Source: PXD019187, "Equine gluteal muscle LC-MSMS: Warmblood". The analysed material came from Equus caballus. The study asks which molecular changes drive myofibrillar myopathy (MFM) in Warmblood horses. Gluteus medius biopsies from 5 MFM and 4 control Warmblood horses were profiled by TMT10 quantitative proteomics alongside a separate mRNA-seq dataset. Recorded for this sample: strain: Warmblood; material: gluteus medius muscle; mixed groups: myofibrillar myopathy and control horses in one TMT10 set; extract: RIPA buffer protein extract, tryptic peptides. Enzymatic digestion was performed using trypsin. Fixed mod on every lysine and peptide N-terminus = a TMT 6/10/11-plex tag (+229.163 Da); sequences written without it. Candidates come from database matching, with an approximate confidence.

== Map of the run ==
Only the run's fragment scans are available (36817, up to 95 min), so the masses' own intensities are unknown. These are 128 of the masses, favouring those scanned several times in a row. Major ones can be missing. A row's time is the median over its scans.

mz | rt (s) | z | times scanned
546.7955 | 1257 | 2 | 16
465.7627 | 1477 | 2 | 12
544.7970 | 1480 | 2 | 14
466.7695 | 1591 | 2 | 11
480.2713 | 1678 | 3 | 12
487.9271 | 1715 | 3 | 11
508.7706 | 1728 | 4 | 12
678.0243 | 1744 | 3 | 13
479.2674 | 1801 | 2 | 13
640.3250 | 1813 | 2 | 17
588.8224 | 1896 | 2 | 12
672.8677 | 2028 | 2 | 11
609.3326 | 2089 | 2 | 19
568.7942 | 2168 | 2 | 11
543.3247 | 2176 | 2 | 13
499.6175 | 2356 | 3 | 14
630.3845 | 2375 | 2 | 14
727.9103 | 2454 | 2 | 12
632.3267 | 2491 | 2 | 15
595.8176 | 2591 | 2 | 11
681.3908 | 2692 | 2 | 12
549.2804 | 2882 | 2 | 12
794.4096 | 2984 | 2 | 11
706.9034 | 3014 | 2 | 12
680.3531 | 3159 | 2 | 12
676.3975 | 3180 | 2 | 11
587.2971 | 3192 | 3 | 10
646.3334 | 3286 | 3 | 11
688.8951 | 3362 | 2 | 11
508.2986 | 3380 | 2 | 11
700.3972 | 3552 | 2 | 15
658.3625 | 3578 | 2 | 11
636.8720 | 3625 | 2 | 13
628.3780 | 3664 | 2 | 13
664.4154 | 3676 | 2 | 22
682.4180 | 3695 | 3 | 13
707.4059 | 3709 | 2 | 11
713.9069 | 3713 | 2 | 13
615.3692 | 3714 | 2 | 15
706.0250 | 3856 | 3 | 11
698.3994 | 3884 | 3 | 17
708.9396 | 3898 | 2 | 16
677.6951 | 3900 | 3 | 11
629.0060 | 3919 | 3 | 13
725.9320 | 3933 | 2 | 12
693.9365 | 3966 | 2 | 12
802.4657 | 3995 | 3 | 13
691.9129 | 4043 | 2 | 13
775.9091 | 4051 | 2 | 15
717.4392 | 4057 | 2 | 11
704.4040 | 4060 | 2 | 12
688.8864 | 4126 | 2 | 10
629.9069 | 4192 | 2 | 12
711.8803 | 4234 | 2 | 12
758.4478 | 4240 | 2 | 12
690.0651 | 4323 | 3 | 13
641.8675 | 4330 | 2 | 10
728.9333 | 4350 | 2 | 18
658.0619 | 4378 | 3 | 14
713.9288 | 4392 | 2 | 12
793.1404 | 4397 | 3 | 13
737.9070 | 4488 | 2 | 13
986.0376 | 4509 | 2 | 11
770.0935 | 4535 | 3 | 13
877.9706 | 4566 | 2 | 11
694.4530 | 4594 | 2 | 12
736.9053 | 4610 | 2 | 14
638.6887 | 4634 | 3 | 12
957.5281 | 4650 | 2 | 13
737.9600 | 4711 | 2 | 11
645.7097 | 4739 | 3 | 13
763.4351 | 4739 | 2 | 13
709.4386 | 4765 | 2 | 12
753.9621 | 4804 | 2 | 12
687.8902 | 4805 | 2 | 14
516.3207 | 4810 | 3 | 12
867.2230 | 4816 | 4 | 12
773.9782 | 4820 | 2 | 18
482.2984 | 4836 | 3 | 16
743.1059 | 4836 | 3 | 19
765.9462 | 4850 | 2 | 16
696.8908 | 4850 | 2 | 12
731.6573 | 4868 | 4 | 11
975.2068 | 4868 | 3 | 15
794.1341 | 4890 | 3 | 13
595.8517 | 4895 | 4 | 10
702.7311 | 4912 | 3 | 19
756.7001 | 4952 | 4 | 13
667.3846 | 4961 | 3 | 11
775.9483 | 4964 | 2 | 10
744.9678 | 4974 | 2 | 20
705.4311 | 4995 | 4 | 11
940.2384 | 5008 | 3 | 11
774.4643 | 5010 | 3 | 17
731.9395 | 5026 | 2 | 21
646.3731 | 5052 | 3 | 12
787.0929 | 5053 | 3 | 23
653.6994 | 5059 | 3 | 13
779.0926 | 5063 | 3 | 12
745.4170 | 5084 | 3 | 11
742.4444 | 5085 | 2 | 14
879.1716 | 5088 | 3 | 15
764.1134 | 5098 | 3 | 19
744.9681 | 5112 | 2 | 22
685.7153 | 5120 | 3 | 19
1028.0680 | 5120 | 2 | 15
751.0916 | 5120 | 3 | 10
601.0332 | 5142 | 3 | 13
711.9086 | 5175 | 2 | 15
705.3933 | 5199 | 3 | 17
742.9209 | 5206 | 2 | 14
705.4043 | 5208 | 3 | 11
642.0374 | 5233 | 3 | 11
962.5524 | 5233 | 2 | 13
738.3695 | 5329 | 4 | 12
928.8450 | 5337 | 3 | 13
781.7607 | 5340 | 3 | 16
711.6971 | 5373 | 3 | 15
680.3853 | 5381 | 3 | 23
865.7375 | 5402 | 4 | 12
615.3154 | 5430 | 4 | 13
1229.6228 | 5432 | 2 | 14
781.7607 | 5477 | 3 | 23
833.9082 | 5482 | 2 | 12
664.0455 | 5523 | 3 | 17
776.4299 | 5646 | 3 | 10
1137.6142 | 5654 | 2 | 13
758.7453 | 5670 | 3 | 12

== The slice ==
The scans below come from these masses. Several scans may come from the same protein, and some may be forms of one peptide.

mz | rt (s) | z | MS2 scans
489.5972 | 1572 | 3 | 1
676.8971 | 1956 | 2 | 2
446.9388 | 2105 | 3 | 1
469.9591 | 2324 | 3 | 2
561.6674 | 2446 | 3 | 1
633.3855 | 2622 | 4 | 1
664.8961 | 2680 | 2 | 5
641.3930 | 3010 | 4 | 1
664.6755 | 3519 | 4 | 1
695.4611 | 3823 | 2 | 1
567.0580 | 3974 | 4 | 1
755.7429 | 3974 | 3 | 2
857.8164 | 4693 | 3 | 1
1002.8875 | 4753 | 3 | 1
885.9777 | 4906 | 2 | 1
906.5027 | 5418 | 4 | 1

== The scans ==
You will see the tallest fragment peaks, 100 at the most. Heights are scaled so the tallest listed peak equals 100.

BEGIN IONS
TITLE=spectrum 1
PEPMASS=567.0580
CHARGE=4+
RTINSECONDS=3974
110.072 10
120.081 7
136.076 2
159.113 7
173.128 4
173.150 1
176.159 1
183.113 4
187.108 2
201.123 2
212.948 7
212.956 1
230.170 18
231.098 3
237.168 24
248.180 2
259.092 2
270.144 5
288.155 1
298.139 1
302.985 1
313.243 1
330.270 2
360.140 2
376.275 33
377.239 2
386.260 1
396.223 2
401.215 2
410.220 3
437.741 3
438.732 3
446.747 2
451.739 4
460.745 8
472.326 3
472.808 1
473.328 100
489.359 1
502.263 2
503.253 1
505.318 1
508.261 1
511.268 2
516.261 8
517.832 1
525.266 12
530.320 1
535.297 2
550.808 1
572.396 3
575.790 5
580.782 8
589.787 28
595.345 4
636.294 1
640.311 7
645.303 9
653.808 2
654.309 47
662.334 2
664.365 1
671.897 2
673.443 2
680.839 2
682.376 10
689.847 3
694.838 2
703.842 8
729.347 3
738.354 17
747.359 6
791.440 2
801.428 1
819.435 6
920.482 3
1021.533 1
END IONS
Assignments: [(110.072, "imm H"), (120.081, "imm F"), (159.113, "VS-CO internal"), (173.128, "VT-CO internal"), (183.113, "VT-H2O internal"), (187.108, "VS internal"), (201.123, "VT internal"), (230.170, "intact tag"), (231.098, "TE internal"), (237.168, "y2++"), (259.092, "EE internal"), (270.144, "SVT-H2O internal"), (288.155, "SVT internal"), (360.140, "TEE internal"), (376.275, "y1+"), (377.239, "b1+"), (401.215, "b5-H2O++"), (410.220, "b5++"), (451.739, "b6-H2O++"), (460.745, "b6++"), (473.328, "y2+"), (516.261, "b7-H2O++"), (525.266, "b7++"), (572.396, "y3+"), (580.782, "b8-H2O++"), (589.787, "b8++"), (595.345, "b3+"), (645.303, "b9-H2O++"), (654.309, "b9++"), (664.365, "b4-H2O+"), (673.443, "y4+"), (682.376, "b4+"), (694.838, "b10-H2O++"), (703.842, "b10++"), (738.354, "b11-H2O++"), (747.359, "b11++"), (791.440, "a5+"), (801.428, "b5-H2O+"), (819.435, "b5+"), (920.482, "b6+")]
Proposed sequence: FFASHTEEEVSVTVPK [very strong]
Protein: Titin (TTN, A0A5F5PKC5)

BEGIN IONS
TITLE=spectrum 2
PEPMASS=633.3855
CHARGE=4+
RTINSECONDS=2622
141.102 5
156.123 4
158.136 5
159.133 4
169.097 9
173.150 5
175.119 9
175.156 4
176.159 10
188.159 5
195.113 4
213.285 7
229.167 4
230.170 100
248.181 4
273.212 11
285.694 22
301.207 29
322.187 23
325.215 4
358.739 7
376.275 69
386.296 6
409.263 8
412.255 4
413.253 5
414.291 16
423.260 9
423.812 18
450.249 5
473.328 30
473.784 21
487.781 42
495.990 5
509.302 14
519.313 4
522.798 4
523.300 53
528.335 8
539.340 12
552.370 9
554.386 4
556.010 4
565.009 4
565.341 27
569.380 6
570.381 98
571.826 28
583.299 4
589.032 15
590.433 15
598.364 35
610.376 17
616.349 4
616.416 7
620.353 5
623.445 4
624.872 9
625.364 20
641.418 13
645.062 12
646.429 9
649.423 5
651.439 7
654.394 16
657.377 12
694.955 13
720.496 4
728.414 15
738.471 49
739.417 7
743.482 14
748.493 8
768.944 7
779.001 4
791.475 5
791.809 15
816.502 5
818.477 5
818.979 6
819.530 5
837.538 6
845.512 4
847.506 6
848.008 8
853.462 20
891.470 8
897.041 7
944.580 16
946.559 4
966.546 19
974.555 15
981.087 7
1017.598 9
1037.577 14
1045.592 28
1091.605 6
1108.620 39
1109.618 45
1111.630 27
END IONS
Assignments: [(141.102, "AP-CO internal"), (169.097, "AP internal"), (195.113, "PP internal"), (230.170, "intact tag"), (285.694, "y3++"), (358.739, "b2++"), (376.275, "y1+"), (423.260, "b3++"), (473.328, "y2+"), (487.781, "b4++"), (495.990, "y10+++"), (523.300, "b5++"), (552.370, "y3-H2O+"), (554.386, "PKV internal"), (565.341, "b9+++"), (570.381, "y3+"), (571.826, "b6++"), (598.364, "b10+++"), (620.353, "b7++"), (641.418, "y4+"), (646.429, "y8++"), (649.423, "PPPK internal"), (651.439, "PPKV internal"), (654.394, "b12+++"), (694.955, "y9++"), (738.471, "y5+"), (743.482, "y10++"), (748.493, "PPPKV internal"), (779.001, "y11++"), (819.530, "PPKVPA internal"), (837.538, "y6+"), (845.512, "b3+"), (847.506, "b9++"), (848.008, "b9++ isotope"), (897.041, "b10++"), (946.559, "a4+"), (974.555, "b4+"), (981.087, "b12++"), (1017.598, "a5+"), (1045.592, "b5+")]
Proposed sequence: KEEEAPPPKVPAPPK [very strong]
Protein: Titin (TTN, A0A5F5PKC5)

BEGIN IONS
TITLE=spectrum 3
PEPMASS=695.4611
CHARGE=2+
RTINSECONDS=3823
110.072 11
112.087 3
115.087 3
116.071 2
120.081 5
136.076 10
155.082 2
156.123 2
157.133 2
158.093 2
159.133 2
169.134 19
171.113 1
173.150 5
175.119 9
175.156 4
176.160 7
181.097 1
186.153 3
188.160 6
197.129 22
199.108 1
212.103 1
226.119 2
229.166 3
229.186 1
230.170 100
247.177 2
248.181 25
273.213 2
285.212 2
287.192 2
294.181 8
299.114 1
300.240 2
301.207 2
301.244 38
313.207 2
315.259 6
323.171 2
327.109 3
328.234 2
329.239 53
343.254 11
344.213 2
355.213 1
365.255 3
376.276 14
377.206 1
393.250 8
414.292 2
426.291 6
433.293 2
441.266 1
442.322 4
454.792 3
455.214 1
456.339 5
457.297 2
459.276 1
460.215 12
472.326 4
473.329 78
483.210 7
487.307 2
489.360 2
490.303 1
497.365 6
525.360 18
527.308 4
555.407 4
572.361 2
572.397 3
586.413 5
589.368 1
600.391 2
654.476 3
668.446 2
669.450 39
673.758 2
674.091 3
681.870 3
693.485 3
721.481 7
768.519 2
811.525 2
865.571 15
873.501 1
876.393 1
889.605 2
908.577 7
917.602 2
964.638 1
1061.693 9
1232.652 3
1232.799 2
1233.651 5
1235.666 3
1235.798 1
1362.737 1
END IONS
Assignments: [(169.134, "PV-CO internal"), (197.129, "PV internal"), (230.170, "intact tag"), (294.181, "PVP internal"), (301.244, "a1+"), (329.239, "b1+"), (376.276, "y1+"), (393.250, "PVPV internal"), (426.291, "b2+"), (433.293, "y6++"), (473.329, "y2+"), (490.303, "PVPVP internal"), (497.365, "a3+"), (525.360, "b3+"), (572.397, "y3+"), (589.368, "PVPVPV internal"), (669.450, "y4+"), (693.485, "a5+"), (721.481, "b5+"), (768.519, "y5+"), (865.571, "y6+"), (889.605, "a7+"), (917.602, "b7+"), (964.638, "y7+"), (1061.693, "y8+")]
Proposed sequence: VPVPVPVPK [very strong]
Protein: Titin (TTN, A0A5F5PKC5)

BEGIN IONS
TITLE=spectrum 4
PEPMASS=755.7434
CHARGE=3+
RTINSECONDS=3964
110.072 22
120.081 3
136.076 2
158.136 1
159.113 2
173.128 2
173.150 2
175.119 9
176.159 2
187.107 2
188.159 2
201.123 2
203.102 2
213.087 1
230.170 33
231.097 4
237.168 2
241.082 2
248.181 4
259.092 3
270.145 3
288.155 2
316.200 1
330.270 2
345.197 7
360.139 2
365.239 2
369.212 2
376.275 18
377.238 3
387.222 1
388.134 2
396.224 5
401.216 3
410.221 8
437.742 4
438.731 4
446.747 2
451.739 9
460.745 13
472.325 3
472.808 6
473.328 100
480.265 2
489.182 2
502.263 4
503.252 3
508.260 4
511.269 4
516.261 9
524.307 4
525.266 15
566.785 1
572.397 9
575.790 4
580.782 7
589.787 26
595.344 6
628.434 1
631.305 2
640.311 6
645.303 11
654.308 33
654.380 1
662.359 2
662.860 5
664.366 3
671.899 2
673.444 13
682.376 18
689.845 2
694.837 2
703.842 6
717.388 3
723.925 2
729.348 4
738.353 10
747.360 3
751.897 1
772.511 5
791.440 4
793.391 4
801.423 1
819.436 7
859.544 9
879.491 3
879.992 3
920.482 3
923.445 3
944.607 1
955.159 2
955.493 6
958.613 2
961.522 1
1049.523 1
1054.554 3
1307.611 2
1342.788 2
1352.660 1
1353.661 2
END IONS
Same neutral mass as scan 1, in a different charge state and at about the same time. Shared peaks include that scan's b9++, b10++, b11++, y1+, y2+, y2++, y3+ and y4+.
Assignments: [(110.072, "imm H"), (120.081, "imm F"), (159.113, "VS-CO internal"), (173.128, "VT-CO internal"), (187.107, "VS internal"), (201.123, "VT internal"), (203.102, "TE-CO internal"), (213.087, "TE-H2O internal"), (230.170, "intact tag"), (231.097, "TE internal"), (237.168, "y2++"), (241.082, "EE-H2O internal"), (259.092, "EE internal"), (270.145, "SVT-H2O internal"), (288.155, "SVT internal"), (360.139, "TEE internal"), (376.275, "y1+"), (377.238, "b1+"), (387.222, "VSVT internal"), (388.134, "EEE internal"), (401.216, "b5-H2O++"), (410.221, "b5++"), (451.739, "b6-H2O++"), (460.745, "b6++"), (473.328, "y2+"), (489.182, "TEEE internal"), (516.261, "b7-H2O++"), (524.307, "b2+"), (525.266, "b7++"), (572.397, "y3+"), (580.782, "b8-H2O++"), (589.787, "b8++"), (595.344, "b3+"), (645.303, "b9-H2O++"), (654.308, "b9++"), (654.380, "a4+"), (664.366, "b4-H2O+"), (673.444, "y4+"), (682.376, "b4+"), (694.837, "b10-H2O++"), (703.842, "b10++"), (738.353, "b11-H2O++"), (747.360, "b11++"), (772.511, "y5+"), (791.440, "a5+"), (801.423, "b5-H2O+"), (819.436, "b5+"), (859.544, "y6+"), (920.482, "b6+"), (958.613, "y7+"), (1049.523, "b7+"), (1307.611, "b9+")]
Proposed sequence: FFASHTEEEVSVTVPK [very strong]
Protein: Titin (TTN, A0A5F5PKC5)

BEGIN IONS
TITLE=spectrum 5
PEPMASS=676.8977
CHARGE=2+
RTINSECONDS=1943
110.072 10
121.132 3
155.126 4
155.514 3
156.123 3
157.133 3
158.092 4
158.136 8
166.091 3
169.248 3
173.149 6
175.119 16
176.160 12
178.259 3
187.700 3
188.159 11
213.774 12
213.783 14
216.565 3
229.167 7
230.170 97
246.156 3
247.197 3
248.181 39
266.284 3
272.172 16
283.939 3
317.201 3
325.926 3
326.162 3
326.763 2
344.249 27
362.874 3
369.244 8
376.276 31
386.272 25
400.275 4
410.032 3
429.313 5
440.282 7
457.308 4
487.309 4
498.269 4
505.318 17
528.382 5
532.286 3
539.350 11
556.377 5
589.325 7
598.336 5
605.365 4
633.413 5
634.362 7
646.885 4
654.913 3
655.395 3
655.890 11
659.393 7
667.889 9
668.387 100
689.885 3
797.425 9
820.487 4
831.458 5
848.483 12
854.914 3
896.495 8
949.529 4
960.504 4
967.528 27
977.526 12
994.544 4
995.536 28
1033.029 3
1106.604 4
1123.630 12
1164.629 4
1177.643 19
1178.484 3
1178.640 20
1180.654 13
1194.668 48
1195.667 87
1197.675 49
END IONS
Assignments: [(230.170, "intact tag"), (376.276, "y1+"), (386.272, "b1+"), (429.313, "a2+"), (440.282, "b2-NH3+"), (457.308, "b2+"), (487.309, "y2-H2O+"), (505.318, "y2+"), (528.382, "a3+"), (539.350, "b3-NH3+"), (556.377, "b3+"), (634.362, "y3+"), (667.889, "prec-H2O++"), (668.387, "prec-NH3++"), (797.425, "y4+"), (820.487, "a5+"), (831.458, "b5-NH3+"), (848.483, "b5+"), (896.495, "y5+"), (949.529, "a6+"), (960.504, "b6-NH3+"), (967.528, "y6+"), (977.526, "b6+")]
Proposed sequence: RAVYEEK [very strong]
Protein: Titin (TTN, A0A5F5PKC5)

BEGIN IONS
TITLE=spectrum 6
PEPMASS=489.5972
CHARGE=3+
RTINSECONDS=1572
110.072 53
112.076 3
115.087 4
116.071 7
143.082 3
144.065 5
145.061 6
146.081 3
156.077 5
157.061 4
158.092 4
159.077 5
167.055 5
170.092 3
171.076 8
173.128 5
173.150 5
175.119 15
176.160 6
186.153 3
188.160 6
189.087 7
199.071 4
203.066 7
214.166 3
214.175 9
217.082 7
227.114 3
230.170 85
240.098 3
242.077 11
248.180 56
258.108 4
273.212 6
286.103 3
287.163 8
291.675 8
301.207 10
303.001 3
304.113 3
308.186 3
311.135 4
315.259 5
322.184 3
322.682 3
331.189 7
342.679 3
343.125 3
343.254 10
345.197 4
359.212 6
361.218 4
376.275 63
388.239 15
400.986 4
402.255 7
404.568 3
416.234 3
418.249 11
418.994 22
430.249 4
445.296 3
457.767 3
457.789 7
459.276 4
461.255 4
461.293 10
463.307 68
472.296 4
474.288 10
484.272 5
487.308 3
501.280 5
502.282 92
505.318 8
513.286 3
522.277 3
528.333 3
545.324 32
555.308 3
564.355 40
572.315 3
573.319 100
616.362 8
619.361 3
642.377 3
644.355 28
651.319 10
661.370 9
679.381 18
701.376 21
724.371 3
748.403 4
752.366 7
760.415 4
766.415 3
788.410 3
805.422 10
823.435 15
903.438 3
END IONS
Assignments: [(115.087, "AA-CO internal"), (143.082, "AA internal"), (145.061, "GS internal"), (171.076, "TS-H2O internal"), (189.087, "TS internal"), (199.071, "DT-H2O internal"), (203.066, "SD internal"), (217.082, "DT internal"), (230.170, "intact tag"), (273.212, "a1+"), (286.103, "SDT-H2O internal"), (301.207, "b1+"), (304.113, "SDT internal"), (331.189, "y4-H2O++"), (376.275, "y1+"), (388.239, "b2+"), (445.296, "y2-H2O+"), (463.307, "y2+"), (474.288, "a3+"), (484.272, "b3-H2O+"), (502.282, "b3+"), (545.324, "a4+"), (555.308, "b4-H2O+"), (564.355, "y3+"), (573.319, "b4+"), (616.362, "a5+"), (644.355, "b5+"), (661.370, "y4-H2O+"), (679.381, "y4+"), (701.376, "b6+"), (748.403, "y5-H2O+"), (760.415, "a7+"), (766.415, "y5+"), (788.410, "b7+"), (805.422, "y6-H2O+"), (823.435, "y6+"), (903.438, "b8+")]
Proposed sequence: ASNAAGSDTSK [very strong]
Protein: Titin (TTN, A0A5F5PKC5)

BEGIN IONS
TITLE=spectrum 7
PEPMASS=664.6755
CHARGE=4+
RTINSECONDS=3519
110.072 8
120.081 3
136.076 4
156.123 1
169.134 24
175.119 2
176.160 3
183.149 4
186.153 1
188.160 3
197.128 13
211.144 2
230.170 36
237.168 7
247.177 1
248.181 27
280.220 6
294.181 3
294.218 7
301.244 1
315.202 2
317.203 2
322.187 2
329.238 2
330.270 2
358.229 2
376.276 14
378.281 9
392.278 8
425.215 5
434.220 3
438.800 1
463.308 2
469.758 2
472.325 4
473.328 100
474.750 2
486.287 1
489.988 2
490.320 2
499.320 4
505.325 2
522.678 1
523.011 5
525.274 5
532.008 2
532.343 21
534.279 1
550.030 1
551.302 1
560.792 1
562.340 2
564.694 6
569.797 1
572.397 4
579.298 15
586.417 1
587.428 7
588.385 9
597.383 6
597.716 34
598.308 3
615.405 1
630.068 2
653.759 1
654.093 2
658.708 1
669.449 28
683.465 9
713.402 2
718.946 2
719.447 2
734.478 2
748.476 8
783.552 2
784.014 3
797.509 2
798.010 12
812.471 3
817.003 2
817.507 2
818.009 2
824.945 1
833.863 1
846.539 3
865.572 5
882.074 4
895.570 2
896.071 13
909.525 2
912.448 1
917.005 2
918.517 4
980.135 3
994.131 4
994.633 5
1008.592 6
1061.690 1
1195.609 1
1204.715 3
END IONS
Compared with scan 3, the neutral mass is about 1265.77 Da heavier. Recurring here: that scan's y1+, y2+, y3+, y4+, y6+ and y8+.
Assignments: [(169.134, "PV-CO internal"), (197.128, "PV internal"), (230.170, "intact tag"), (237.168, "y2++"), (294.181, "PVP internal"), (294.218, "b1++"), (376.276, "y1+"), (392.278, "b3++"), (473.328, "y2+"), (499.320, "b7+++"), (505.325, "b5++"), (532.343, "b8+++"), (564.694, "b9+++"), (572.397, "y3+"), (587.428, "b1+"), (597.716, "b10+++"), (630.068, "b11+++"), (669.449, "y4+"), (713.402, "PEEK internal"), (748.476, "b7++"), (783.552, "b3+"), (798.010, "b8++"), (812.471, "PEEKV internal"), (846.539, "b9++"), (865.572, "y6+"), (896.071, "b10++"), (909.525, "PVPEEK internal"), (994.131, "b12++"), (994.633, "b12++ isotope"), (1061.690, "y8+")]
Proposed sequence: KPVPEEKVPVPVPVPK [very strong]
Protein: Titin (TTN, A0A5F5PKC5)

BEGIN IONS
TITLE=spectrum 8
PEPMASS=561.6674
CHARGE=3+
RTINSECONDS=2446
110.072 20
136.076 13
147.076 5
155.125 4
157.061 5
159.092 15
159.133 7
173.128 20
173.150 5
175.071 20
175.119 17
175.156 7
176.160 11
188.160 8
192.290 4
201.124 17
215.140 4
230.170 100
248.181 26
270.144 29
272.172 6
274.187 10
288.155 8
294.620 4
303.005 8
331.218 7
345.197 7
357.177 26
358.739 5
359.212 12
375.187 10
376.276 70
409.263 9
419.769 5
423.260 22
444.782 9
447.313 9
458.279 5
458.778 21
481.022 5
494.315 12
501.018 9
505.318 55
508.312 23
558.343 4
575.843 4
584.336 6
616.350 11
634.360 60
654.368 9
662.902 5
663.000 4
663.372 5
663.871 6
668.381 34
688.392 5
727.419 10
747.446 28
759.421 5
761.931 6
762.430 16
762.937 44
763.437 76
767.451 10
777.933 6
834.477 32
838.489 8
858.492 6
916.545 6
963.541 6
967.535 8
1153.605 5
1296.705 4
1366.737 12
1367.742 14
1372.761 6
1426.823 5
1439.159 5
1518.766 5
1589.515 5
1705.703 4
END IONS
Assignments: [(136.076, "imm Y"), (230.170, "intact tag"), (331.218, "a1+"), (358.739, "b2++"), (359.212, "b1+"), (376.276, "y1+"), (423.260, "b3++"), (458.778, "b4++"), (505.318, "y2+"), (508.312, "b5++"), (558.343, "KEA internal"), (654.368, "b7++"), (662.902, "y7++"), (668.381, "y3+"), (767.451, "y4+"), (838.489, "y5+"), (916.545, "b4+"), (967.535, "y6+")]
Proposed sequence: EKEAVYEK [very strong]
Protein: Titin (TTN, A0A5F5PKC5)

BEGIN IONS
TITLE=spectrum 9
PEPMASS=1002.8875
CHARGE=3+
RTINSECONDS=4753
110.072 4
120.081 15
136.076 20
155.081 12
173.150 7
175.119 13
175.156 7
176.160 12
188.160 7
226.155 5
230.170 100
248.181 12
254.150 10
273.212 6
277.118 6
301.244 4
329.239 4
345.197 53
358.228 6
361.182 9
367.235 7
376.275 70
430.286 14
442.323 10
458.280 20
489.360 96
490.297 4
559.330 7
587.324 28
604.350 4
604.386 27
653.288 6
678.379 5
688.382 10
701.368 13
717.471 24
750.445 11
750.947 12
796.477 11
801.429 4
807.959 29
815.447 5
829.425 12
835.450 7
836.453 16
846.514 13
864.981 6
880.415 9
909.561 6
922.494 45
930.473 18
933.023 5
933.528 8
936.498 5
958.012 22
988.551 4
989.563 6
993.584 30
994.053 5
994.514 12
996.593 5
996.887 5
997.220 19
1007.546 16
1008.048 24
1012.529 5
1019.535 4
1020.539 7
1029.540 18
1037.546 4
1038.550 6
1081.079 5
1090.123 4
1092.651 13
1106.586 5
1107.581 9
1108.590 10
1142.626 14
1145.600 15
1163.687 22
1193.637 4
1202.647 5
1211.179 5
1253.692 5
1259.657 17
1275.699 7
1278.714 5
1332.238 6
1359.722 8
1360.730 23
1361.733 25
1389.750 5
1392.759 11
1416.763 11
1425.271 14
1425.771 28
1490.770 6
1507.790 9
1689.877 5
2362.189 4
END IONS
Assignments: [(120.081, "imm F"), (230.170, "intact tag"), (277.118, "FE internal"), (345.197, "b1+"), (376.275, "y1+"), (430.286, "a2+"), (458.280, "b2+"), (489.360, "y2+"), (559.330, "a3+"), (587.324, "b3+"), (604.386, "y3+"), (701.368, "b4+"), (717.471, "y4+"), (750.445, "b9++"), (750.947, "b9++ isotope"), (801.429, "a5+"), (807.959, "b10++"), (829.425, "b5+"), (846.514, "y5+"), (864.981, "b11++"), (922.494, "b12++"), (930.473, "b6+"), (933.023, "y12++"), (933.528, "y12++ isotope"), (958.012, "b13++"), (989.563, "y13++"), (993.584, "y6+"), (996.887, "prec-H2O+++"), (997.220, "prec-NH3+++"), (1007.546, "b14++"), (1008.048, "b14++ isotope"), (1029.540, "b7+"), (1081.079, "b15++"), (1092.651, "y7+"), (1142.626, "b8+"), (1145.600, "b16++"), (1163.687, "y8+"), (1193.637, "b17-NH3++"), (1259.657, "b18++"), (1278.714, "y9+"), (1392.759, "y10+"), (1490.770, "y11-NH3+"), (1507.790, "y11+")]
Proposed sequence: DIENQTVLKDNDAVFEIDIK [very strong]
Protein: Titin (TTN, A0A5F5PKC5)

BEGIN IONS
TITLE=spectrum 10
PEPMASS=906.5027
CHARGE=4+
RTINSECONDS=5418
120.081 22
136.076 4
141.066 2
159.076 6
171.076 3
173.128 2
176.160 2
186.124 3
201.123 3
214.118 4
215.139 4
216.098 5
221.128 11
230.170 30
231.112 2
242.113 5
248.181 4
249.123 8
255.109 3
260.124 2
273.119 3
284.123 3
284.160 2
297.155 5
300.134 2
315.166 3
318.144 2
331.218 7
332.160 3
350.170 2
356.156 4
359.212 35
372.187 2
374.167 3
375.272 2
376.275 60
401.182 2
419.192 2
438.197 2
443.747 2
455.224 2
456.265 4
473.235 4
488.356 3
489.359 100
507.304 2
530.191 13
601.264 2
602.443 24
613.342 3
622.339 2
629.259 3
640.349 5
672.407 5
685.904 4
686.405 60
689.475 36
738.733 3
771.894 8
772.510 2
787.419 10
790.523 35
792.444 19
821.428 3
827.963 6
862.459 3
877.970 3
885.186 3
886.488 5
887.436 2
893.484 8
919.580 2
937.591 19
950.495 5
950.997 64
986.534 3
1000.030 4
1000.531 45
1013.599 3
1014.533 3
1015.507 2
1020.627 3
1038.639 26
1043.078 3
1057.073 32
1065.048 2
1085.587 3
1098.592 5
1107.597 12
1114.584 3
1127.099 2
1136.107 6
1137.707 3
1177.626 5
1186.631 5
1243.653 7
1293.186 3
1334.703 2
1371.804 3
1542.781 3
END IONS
Assignments: [(120.081, "imm F"), (141.066, "TG-H2O internal"), (159.076, "TG internal"), (173.128, "VT-CO internal"), (186.124, "NV-CO internal"), (201.123, "VT internal"), (214.118, "NV internal"), (215.139, "LT internal"), (216.098, "TN internal"), (221.128, "TF-CO internal"), (230.170, "intact tag"), (231.112, "TF-H2O internal"), (242.113, "TGT-H2O internal"), (249.123, "TF internal"), (255.109, "GTN-H2O internal"), (260.124, "TGT internal"), (273.119, "GTN internal"), (284.123, "PDA internal"), (297.155, "TNV-H2O internal"), (315.166, "TNV internal"), (331.218, "a1+"), (332.160, "PSF internal"), (350.170, "TFT internal"), (359.212, "b1+"), (372.187, "GTNV internal"), (374.167, "TGTN internal"), (376.275, "y1+"), (456.265, "b2+"), (489.359, "y2+"), (530.191, "PDAMD internal"), (602.443, "y3+"), (622.339, "b4-H2O+"), (629.259, "PDAMDV internal"), (640.349, "b4+"), (686.405, "b8++"), (689.475, "y4+"), (772.510, "y5-H2O+"), (787.419, "b5+"), (790.523, "y5+"), (792.444, "b10++"), (827.963, "b11++"), (886.488, "b6+"), (893.484, "b12++"), (919.580, "y6-H2O+"), (937.591, "y6+"), (950.997, "b13++"), (1000.531, "b14++"), (1020.627, "y7-H2O+"), (1038.639, "y7+"), (1057.073, "b15++"), (1098.592, "b16-H2O++"), (1107.597, "b16++"), (1127.099, "b17-H2O++"), (1136.107, "b17++"), (1137.707, "y8+"), (1177.626, "b18-H2O++"), (1186.631, "b18++"), (1243.653, "b19++"), (1293.186, "b20++"), (1334.703, "b21-H2O++"), (1371.804, "b8+")]
Proposed sequence: EPPSFVQKPDAMDVLTGTNVTFTSIIK [very strong]
Protein: Titin (TTN, A0A5F5PKC5)

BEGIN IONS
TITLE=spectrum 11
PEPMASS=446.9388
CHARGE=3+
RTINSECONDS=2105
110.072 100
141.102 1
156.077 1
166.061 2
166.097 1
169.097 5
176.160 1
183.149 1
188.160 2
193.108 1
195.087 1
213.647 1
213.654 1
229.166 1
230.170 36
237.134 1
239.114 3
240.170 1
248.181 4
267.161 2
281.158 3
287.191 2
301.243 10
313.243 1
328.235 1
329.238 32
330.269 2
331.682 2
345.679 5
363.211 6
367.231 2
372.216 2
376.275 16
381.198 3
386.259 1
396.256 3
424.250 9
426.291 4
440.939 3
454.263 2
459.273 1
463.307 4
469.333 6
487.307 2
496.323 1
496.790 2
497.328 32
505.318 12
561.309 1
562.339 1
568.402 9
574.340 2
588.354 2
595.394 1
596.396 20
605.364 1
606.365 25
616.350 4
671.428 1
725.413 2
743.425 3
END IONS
Assignments: [(110.072, "imm H"), (141.102, "PA-CO internal"), (169.097, "PA internal"), (230.170, "intact tag"), (237.134, "VH internal"), (239.114, "HT internal"), (301.243, "a1+"), (329.238, "b1+"), (363.211, "y4-H2O++"), (367.231, "b5++"), (372.216, "y4++"), (376.275, "y1+"), (426.291, "b2+"), (440.939, "prec-H2O+++"), (469.333, "a3+"), (487.307, "y2-H2O+"), (496.790, "y7-H2O++"), (497.328, "b3+"), (505.318, "y2+"), (568.402, "a4+"), (588.354, "y3-H2O+"), (596.396, "b4+"), (606.365, "y3+"), (725.413, "y4-H2O+"), (743.425, "y4+")]
Proposed sequence: VPAVHTEK [very strong]
Protein: Titin (TTN, A0A5F5PKC5)

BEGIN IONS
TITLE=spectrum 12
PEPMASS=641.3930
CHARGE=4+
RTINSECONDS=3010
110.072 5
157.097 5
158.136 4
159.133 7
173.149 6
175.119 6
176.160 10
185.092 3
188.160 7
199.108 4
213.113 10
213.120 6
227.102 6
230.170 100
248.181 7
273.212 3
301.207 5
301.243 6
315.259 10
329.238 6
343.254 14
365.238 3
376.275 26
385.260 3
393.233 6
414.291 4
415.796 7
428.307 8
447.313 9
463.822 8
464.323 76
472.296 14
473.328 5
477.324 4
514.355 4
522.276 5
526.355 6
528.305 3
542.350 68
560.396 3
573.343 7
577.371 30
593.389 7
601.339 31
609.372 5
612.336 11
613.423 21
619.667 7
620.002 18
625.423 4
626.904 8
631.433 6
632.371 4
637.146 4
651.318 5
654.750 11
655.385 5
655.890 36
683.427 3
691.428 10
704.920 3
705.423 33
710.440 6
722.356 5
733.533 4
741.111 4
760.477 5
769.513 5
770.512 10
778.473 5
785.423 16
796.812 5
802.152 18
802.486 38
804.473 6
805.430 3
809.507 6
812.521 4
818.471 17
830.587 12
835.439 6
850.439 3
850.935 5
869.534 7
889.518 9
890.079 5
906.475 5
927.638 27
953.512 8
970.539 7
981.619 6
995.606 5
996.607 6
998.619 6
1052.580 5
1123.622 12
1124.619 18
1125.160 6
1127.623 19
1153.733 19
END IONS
Assignments: [(230.170, "intact tag"), (315.259, "a1+"), (343.254, "b1+"), (376.275, "y1+"), (415.796, "y3++"), (464.323, "y4++"), (472.296, "b2+"), (526.355, "PAK internal"), (573.343, "a3+"), (577.371, "y6++"), (593.389, "y10+++"), (601.339, "b3+"), (625.423, "PAKV internal"), (626.904, "y7++"), (637.146, "prec-NH3++++"), (654.750, "y12+++"), (655.890, "b8++"), (683.427, "KVPE internal"), (705.423, "b9++"), (710.440, "PSPAK internal"), (733.533, "y2+"), (778.473, "PEPPK internal"), (785.423, "b5+"), (809.507, "PSPAKV internal"), (818.471, "b11++"), (830.587, "y3+"), (927.638, "y4+"), (953.512, "b7+"), (981.619, "y12++"), (1153.733, "y6+")]
Proposed sequence: IEEPSPAKVPEPPKK [very strong]
Protein: Titin (TTN, A0A5F5PKC5)

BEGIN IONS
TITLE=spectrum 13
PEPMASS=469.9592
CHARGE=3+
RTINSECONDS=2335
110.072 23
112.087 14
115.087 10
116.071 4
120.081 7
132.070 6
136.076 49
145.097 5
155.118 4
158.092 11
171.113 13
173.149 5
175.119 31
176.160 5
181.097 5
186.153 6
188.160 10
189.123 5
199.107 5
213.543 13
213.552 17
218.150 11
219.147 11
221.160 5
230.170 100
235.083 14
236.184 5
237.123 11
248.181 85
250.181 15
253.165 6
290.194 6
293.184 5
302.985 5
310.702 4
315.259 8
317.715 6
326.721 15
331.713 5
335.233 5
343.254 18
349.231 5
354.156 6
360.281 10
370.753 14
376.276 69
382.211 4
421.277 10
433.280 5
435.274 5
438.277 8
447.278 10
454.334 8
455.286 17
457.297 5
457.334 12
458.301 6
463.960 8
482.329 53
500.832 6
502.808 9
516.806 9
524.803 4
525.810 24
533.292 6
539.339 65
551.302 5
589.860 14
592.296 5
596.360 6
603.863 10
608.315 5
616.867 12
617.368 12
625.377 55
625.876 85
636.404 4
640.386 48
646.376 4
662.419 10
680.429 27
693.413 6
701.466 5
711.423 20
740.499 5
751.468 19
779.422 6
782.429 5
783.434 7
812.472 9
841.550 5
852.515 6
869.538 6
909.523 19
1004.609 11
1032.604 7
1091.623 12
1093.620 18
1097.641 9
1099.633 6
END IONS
Assignments: [(112.087, "imm R-NH3"), (136.076, "imm Y"), (230.170, "intact tag"), (250.181, "b2++"), (290.194, "b3-NH3++"), (315.259, "a1+"), (343.254, "b1+"), (349.231, "b4++"), (376.276, "y1+"), (435.274, "b6++"), (463.960, "prec-H2O+++"), (482.329, "b2-NH3+"), (516.806, "b7++"), (524.803, "y7-NH3++"), (539.339, "y2+"), (640.386, "y3+"), (680.429, "b4-NH3+"), (693.413, "y4-H2O+"), (711.423, "y4+"), (751.468, "b5-NH3+"), (812.472, "y5+"), (841.550, "a6+"), (852.515, "b6-NH3+"), (869.538, "b6+"), (909.523, "y6+"), (1004.609, "a7+"), (1032.604, "b7+")]
Proposed sequence: LRPTATYK [very strong]
Protein: Titin (TTN, A0A5F5PKC5)

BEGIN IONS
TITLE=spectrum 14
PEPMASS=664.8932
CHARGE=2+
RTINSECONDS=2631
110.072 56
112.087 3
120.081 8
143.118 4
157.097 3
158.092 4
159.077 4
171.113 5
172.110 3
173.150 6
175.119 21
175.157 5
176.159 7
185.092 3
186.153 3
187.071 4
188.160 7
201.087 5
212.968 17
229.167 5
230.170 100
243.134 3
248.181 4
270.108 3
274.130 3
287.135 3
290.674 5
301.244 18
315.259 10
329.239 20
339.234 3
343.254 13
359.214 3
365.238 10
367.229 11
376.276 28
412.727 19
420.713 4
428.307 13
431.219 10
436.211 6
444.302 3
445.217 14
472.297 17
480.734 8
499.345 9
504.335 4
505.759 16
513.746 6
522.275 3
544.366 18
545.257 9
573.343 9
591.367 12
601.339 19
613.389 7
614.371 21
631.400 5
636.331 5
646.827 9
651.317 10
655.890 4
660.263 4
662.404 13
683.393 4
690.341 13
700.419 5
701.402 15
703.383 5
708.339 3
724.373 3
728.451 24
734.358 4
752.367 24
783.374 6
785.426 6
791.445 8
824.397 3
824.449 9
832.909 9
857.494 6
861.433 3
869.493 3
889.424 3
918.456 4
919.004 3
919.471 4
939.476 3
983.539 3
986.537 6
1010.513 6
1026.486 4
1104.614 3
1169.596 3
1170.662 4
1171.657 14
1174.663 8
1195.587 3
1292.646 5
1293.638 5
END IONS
Relative to scan 12, the neutral mass is about 1233.77 Da lighter. Recurring here: scan 12's b1+, b2+, b3+, b5+ and y1+.
Assignments: [(230.170, "intact tag"), (315.259, "a1+"), (343.254, "b1+"), (376.276, "y1+"), (444.302, "a2+"), (472.297, "b2+"), (544.366, "y3+"), (573.343, "a3+"), (601.339, "b3+"), (613.389, "y4-H2O+"), (614.371, "y4-NH3+"), (631.400, "y4+"), (655.890, "prec-H2O++"), (728.451, "y5+"), (785.426, "b5+"), (857.494, "y6+"), (986.537, "y7+")]
Proposed sequence: IEEPSPAK [very strong]
Protein: Titin (TTN, A0A5F5PKC5)
Probable second peptide in the scan: YEETHAELEASQK (3+), giving y2+ 504.335, b2+ 522.275, y3+ 591.367, b3+ 651.317, y4+ 662.404, b4+ 752.367, y5+ 791.445, b5+ 889.424, y8+ 1104.614

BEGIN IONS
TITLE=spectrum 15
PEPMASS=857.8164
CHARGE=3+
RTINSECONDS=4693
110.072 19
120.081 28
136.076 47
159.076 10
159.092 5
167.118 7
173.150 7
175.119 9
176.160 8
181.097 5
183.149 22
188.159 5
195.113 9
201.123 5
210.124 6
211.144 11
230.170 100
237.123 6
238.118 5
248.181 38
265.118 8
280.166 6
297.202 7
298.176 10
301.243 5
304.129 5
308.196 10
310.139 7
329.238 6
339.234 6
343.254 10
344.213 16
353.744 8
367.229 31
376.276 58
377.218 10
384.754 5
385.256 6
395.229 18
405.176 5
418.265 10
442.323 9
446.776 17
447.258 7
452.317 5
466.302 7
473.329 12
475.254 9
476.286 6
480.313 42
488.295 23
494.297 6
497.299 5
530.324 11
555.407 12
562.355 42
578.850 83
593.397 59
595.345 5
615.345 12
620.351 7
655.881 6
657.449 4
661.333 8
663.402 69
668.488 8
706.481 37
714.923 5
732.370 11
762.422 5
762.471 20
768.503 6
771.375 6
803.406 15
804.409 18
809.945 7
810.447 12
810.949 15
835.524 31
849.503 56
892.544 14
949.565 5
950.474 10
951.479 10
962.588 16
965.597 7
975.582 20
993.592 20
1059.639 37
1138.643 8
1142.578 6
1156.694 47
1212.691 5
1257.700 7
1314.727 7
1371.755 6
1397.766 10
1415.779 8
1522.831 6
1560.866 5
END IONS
Assignments: [(110.072, "imm H"), (136.076, "imm Y"), (159.076, "GT internal"), (159.092, "imm W"), (167.118, "PP-CO internal"), (183.149, "PI-CO internal"), (195.113, "PP internal"), (201.123, "IS internal"), (211.144, "PI internal"), (230.170, "intact tag"), (237.123, "TY-CO internal"), (265.118, "TY internal"), (280.166, "PIS-H2O internal"), (297.202, "b3++"), (298.176, "PIS internal"), (308.196, "PPI internal"), (339.234, "a1+"), (353.744, "b4++"), (367.229, "b1+"), (376.276, "y1+"), (395.229, "PPIS internal"), (418.265, "b5++"), (446.776, "b6++"), (452.317, "a2+"), (480.313, "b2+"), (488.295, "b7-H2O++"), (494.297, "PPISV internal"), (497.299, "b7++"), (530.324, "y7++"), (562.355, "y2+"), (593.397, "b3+"), (595.345, "PPISVT internal"), (620.351, "b9-H2O++"), (663.402, "y3+"), (706.481, "b4+"), (762.471, "y4+"), (835.524, "b5+"), (849.503, "y5+"), (892.544, "b6+"), (962.588, "y6+"), (965.597, "a7+"), (975.582, "b7-H2O+"), (993.592, "b7+"), (1059.639, "y7+"), (1138.643, "b8-H2O+"), (1257.700, "b9+"), (1314.727, "b10+"), (1397.766, "b11-H2O+"), (1415.779, "b11+"), (1560.866, "y12-H2O+")]
Proposed sequence: HLILEGTYTGTPPISVTWK [very strong]
Protein: Titin (TTN, A0A5F5PKC5)

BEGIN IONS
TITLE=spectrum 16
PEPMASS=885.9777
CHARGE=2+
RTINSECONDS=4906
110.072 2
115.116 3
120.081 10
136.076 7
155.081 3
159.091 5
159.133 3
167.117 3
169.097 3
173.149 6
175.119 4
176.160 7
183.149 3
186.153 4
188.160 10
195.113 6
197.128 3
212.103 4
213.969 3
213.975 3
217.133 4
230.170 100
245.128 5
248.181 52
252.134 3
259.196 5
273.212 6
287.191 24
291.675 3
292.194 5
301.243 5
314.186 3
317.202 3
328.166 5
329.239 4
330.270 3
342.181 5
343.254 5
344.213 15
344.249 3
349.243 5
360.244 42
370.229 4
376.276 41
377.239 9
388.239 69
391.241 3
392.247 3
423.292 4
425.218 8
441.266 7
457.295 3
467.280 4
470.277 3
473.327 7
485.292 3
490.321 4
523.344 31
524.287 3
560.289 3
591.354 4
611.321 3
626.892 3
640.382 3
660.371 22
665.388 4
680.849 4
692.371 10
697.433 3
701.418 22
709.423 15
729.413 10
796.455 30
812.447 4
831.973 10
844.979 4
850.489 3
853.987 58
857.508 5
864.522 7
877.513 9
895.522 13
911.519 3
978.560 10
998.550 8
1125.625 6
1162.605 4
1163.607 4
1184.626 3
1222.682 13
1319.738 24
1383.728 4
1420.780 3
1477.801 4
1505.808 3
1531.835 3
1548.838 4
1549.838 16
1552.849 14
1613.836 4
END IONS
Assignments: [(120.081, "imm F"), (159.091, "imm W"), (230.170, "intact tag"), (259.196, "a1+"), (287.191, "b1+"), (342.181, "PPF internal"), (360.244, "a2+"), (370.229, "b2-H2O+"), (376.276, "y1+"), (388.239, "b2+"), (457.295, "a3+"), (467.280, "b3-H2O+"), (485.292, "b3+"), (523.344, "y2+"), (660.371, "y9-CH4SO++"), (692.371, "y9++"), (701.418, "a5+"), (709.423, "y3+"), (729.413, "b5+"), (796.455, "y4+"), (812.447, "b6-CH4SO+"), (853.987, "prec-CH4SO++"), (877.513, "y5-H2O+"), (895.522, "y5+"), (911.519, "b7-CH4SO+"), (978.560, "y6-CH4SO+"), (998.550, "b8-CH4SO+"), (1125.625, "y7-CH4SO+"), (1184.626, "b9-CH4SO+"), (1222.682, "y8-CH4SO+"), (1319.738, "y9-CH4SO+"), (1383.728, "y9+"), (1420.780, "y10-CH4SO+")]
Proposed sequence: GTPPFM(ox)VSWFK [very strong]
Protein: Titin (TTN, A0A5F5PKC5)

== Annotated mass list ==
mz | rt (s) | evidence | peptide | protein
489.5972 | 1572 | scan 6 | ASNAAGSDTSK | TTN
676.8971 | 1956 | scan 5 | RAVYEEK | TTN
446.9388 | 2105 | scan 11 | VPAVHTEK | TTN
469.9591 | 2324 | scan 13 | LRPTATYK | TTN
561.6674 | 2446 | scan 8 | EKEAVYEK | TTN
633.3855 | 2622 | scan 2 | KEEEAPPPKVPAPPK | TTN
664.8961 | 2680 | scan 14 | IEEPSPAK | TTN
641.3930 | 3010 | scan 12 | IEEPSPAKVPEPPKK | TTN
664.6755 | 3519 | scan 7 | KPVPEEKVPVPVPVPK | TTN
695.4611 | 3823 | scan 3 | VPVPVPVPK | TTN
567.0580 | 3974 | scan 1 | FFASHTEEEVSVTVPK | TTN
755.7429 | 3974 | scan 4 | FFASHTEEEVSVTVPK | TTN
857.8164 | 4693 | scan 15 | HLILEGTYTGTPPISVTWK | TTN
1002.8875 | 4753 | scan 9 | DIENQTVLKDNDAVFEIDIK | TTN
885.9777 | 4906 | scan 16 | GTPPFM(ox)VSWFK | TTN
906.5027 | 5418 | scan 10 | EPPSFVQKPDAMDVLTGTNVTFTSIIK | TTN

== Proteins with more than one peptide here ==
- Scans 1, 2, 3, 4, 5, 6, 7, 8, 9, 10, 11, 12, 13, 14, 15 and 16: 15 peptides of Titin (TTN, A0A5F5PKC5). These scans cover residues 7632-7669, 7743-7761, 7860-7867, 8279-8289, 8520-8539, 8907-8914, 8916-8922, 9088-9095, 9103-9118, 9272-9302 and 9419-9433 of its 34359 residues.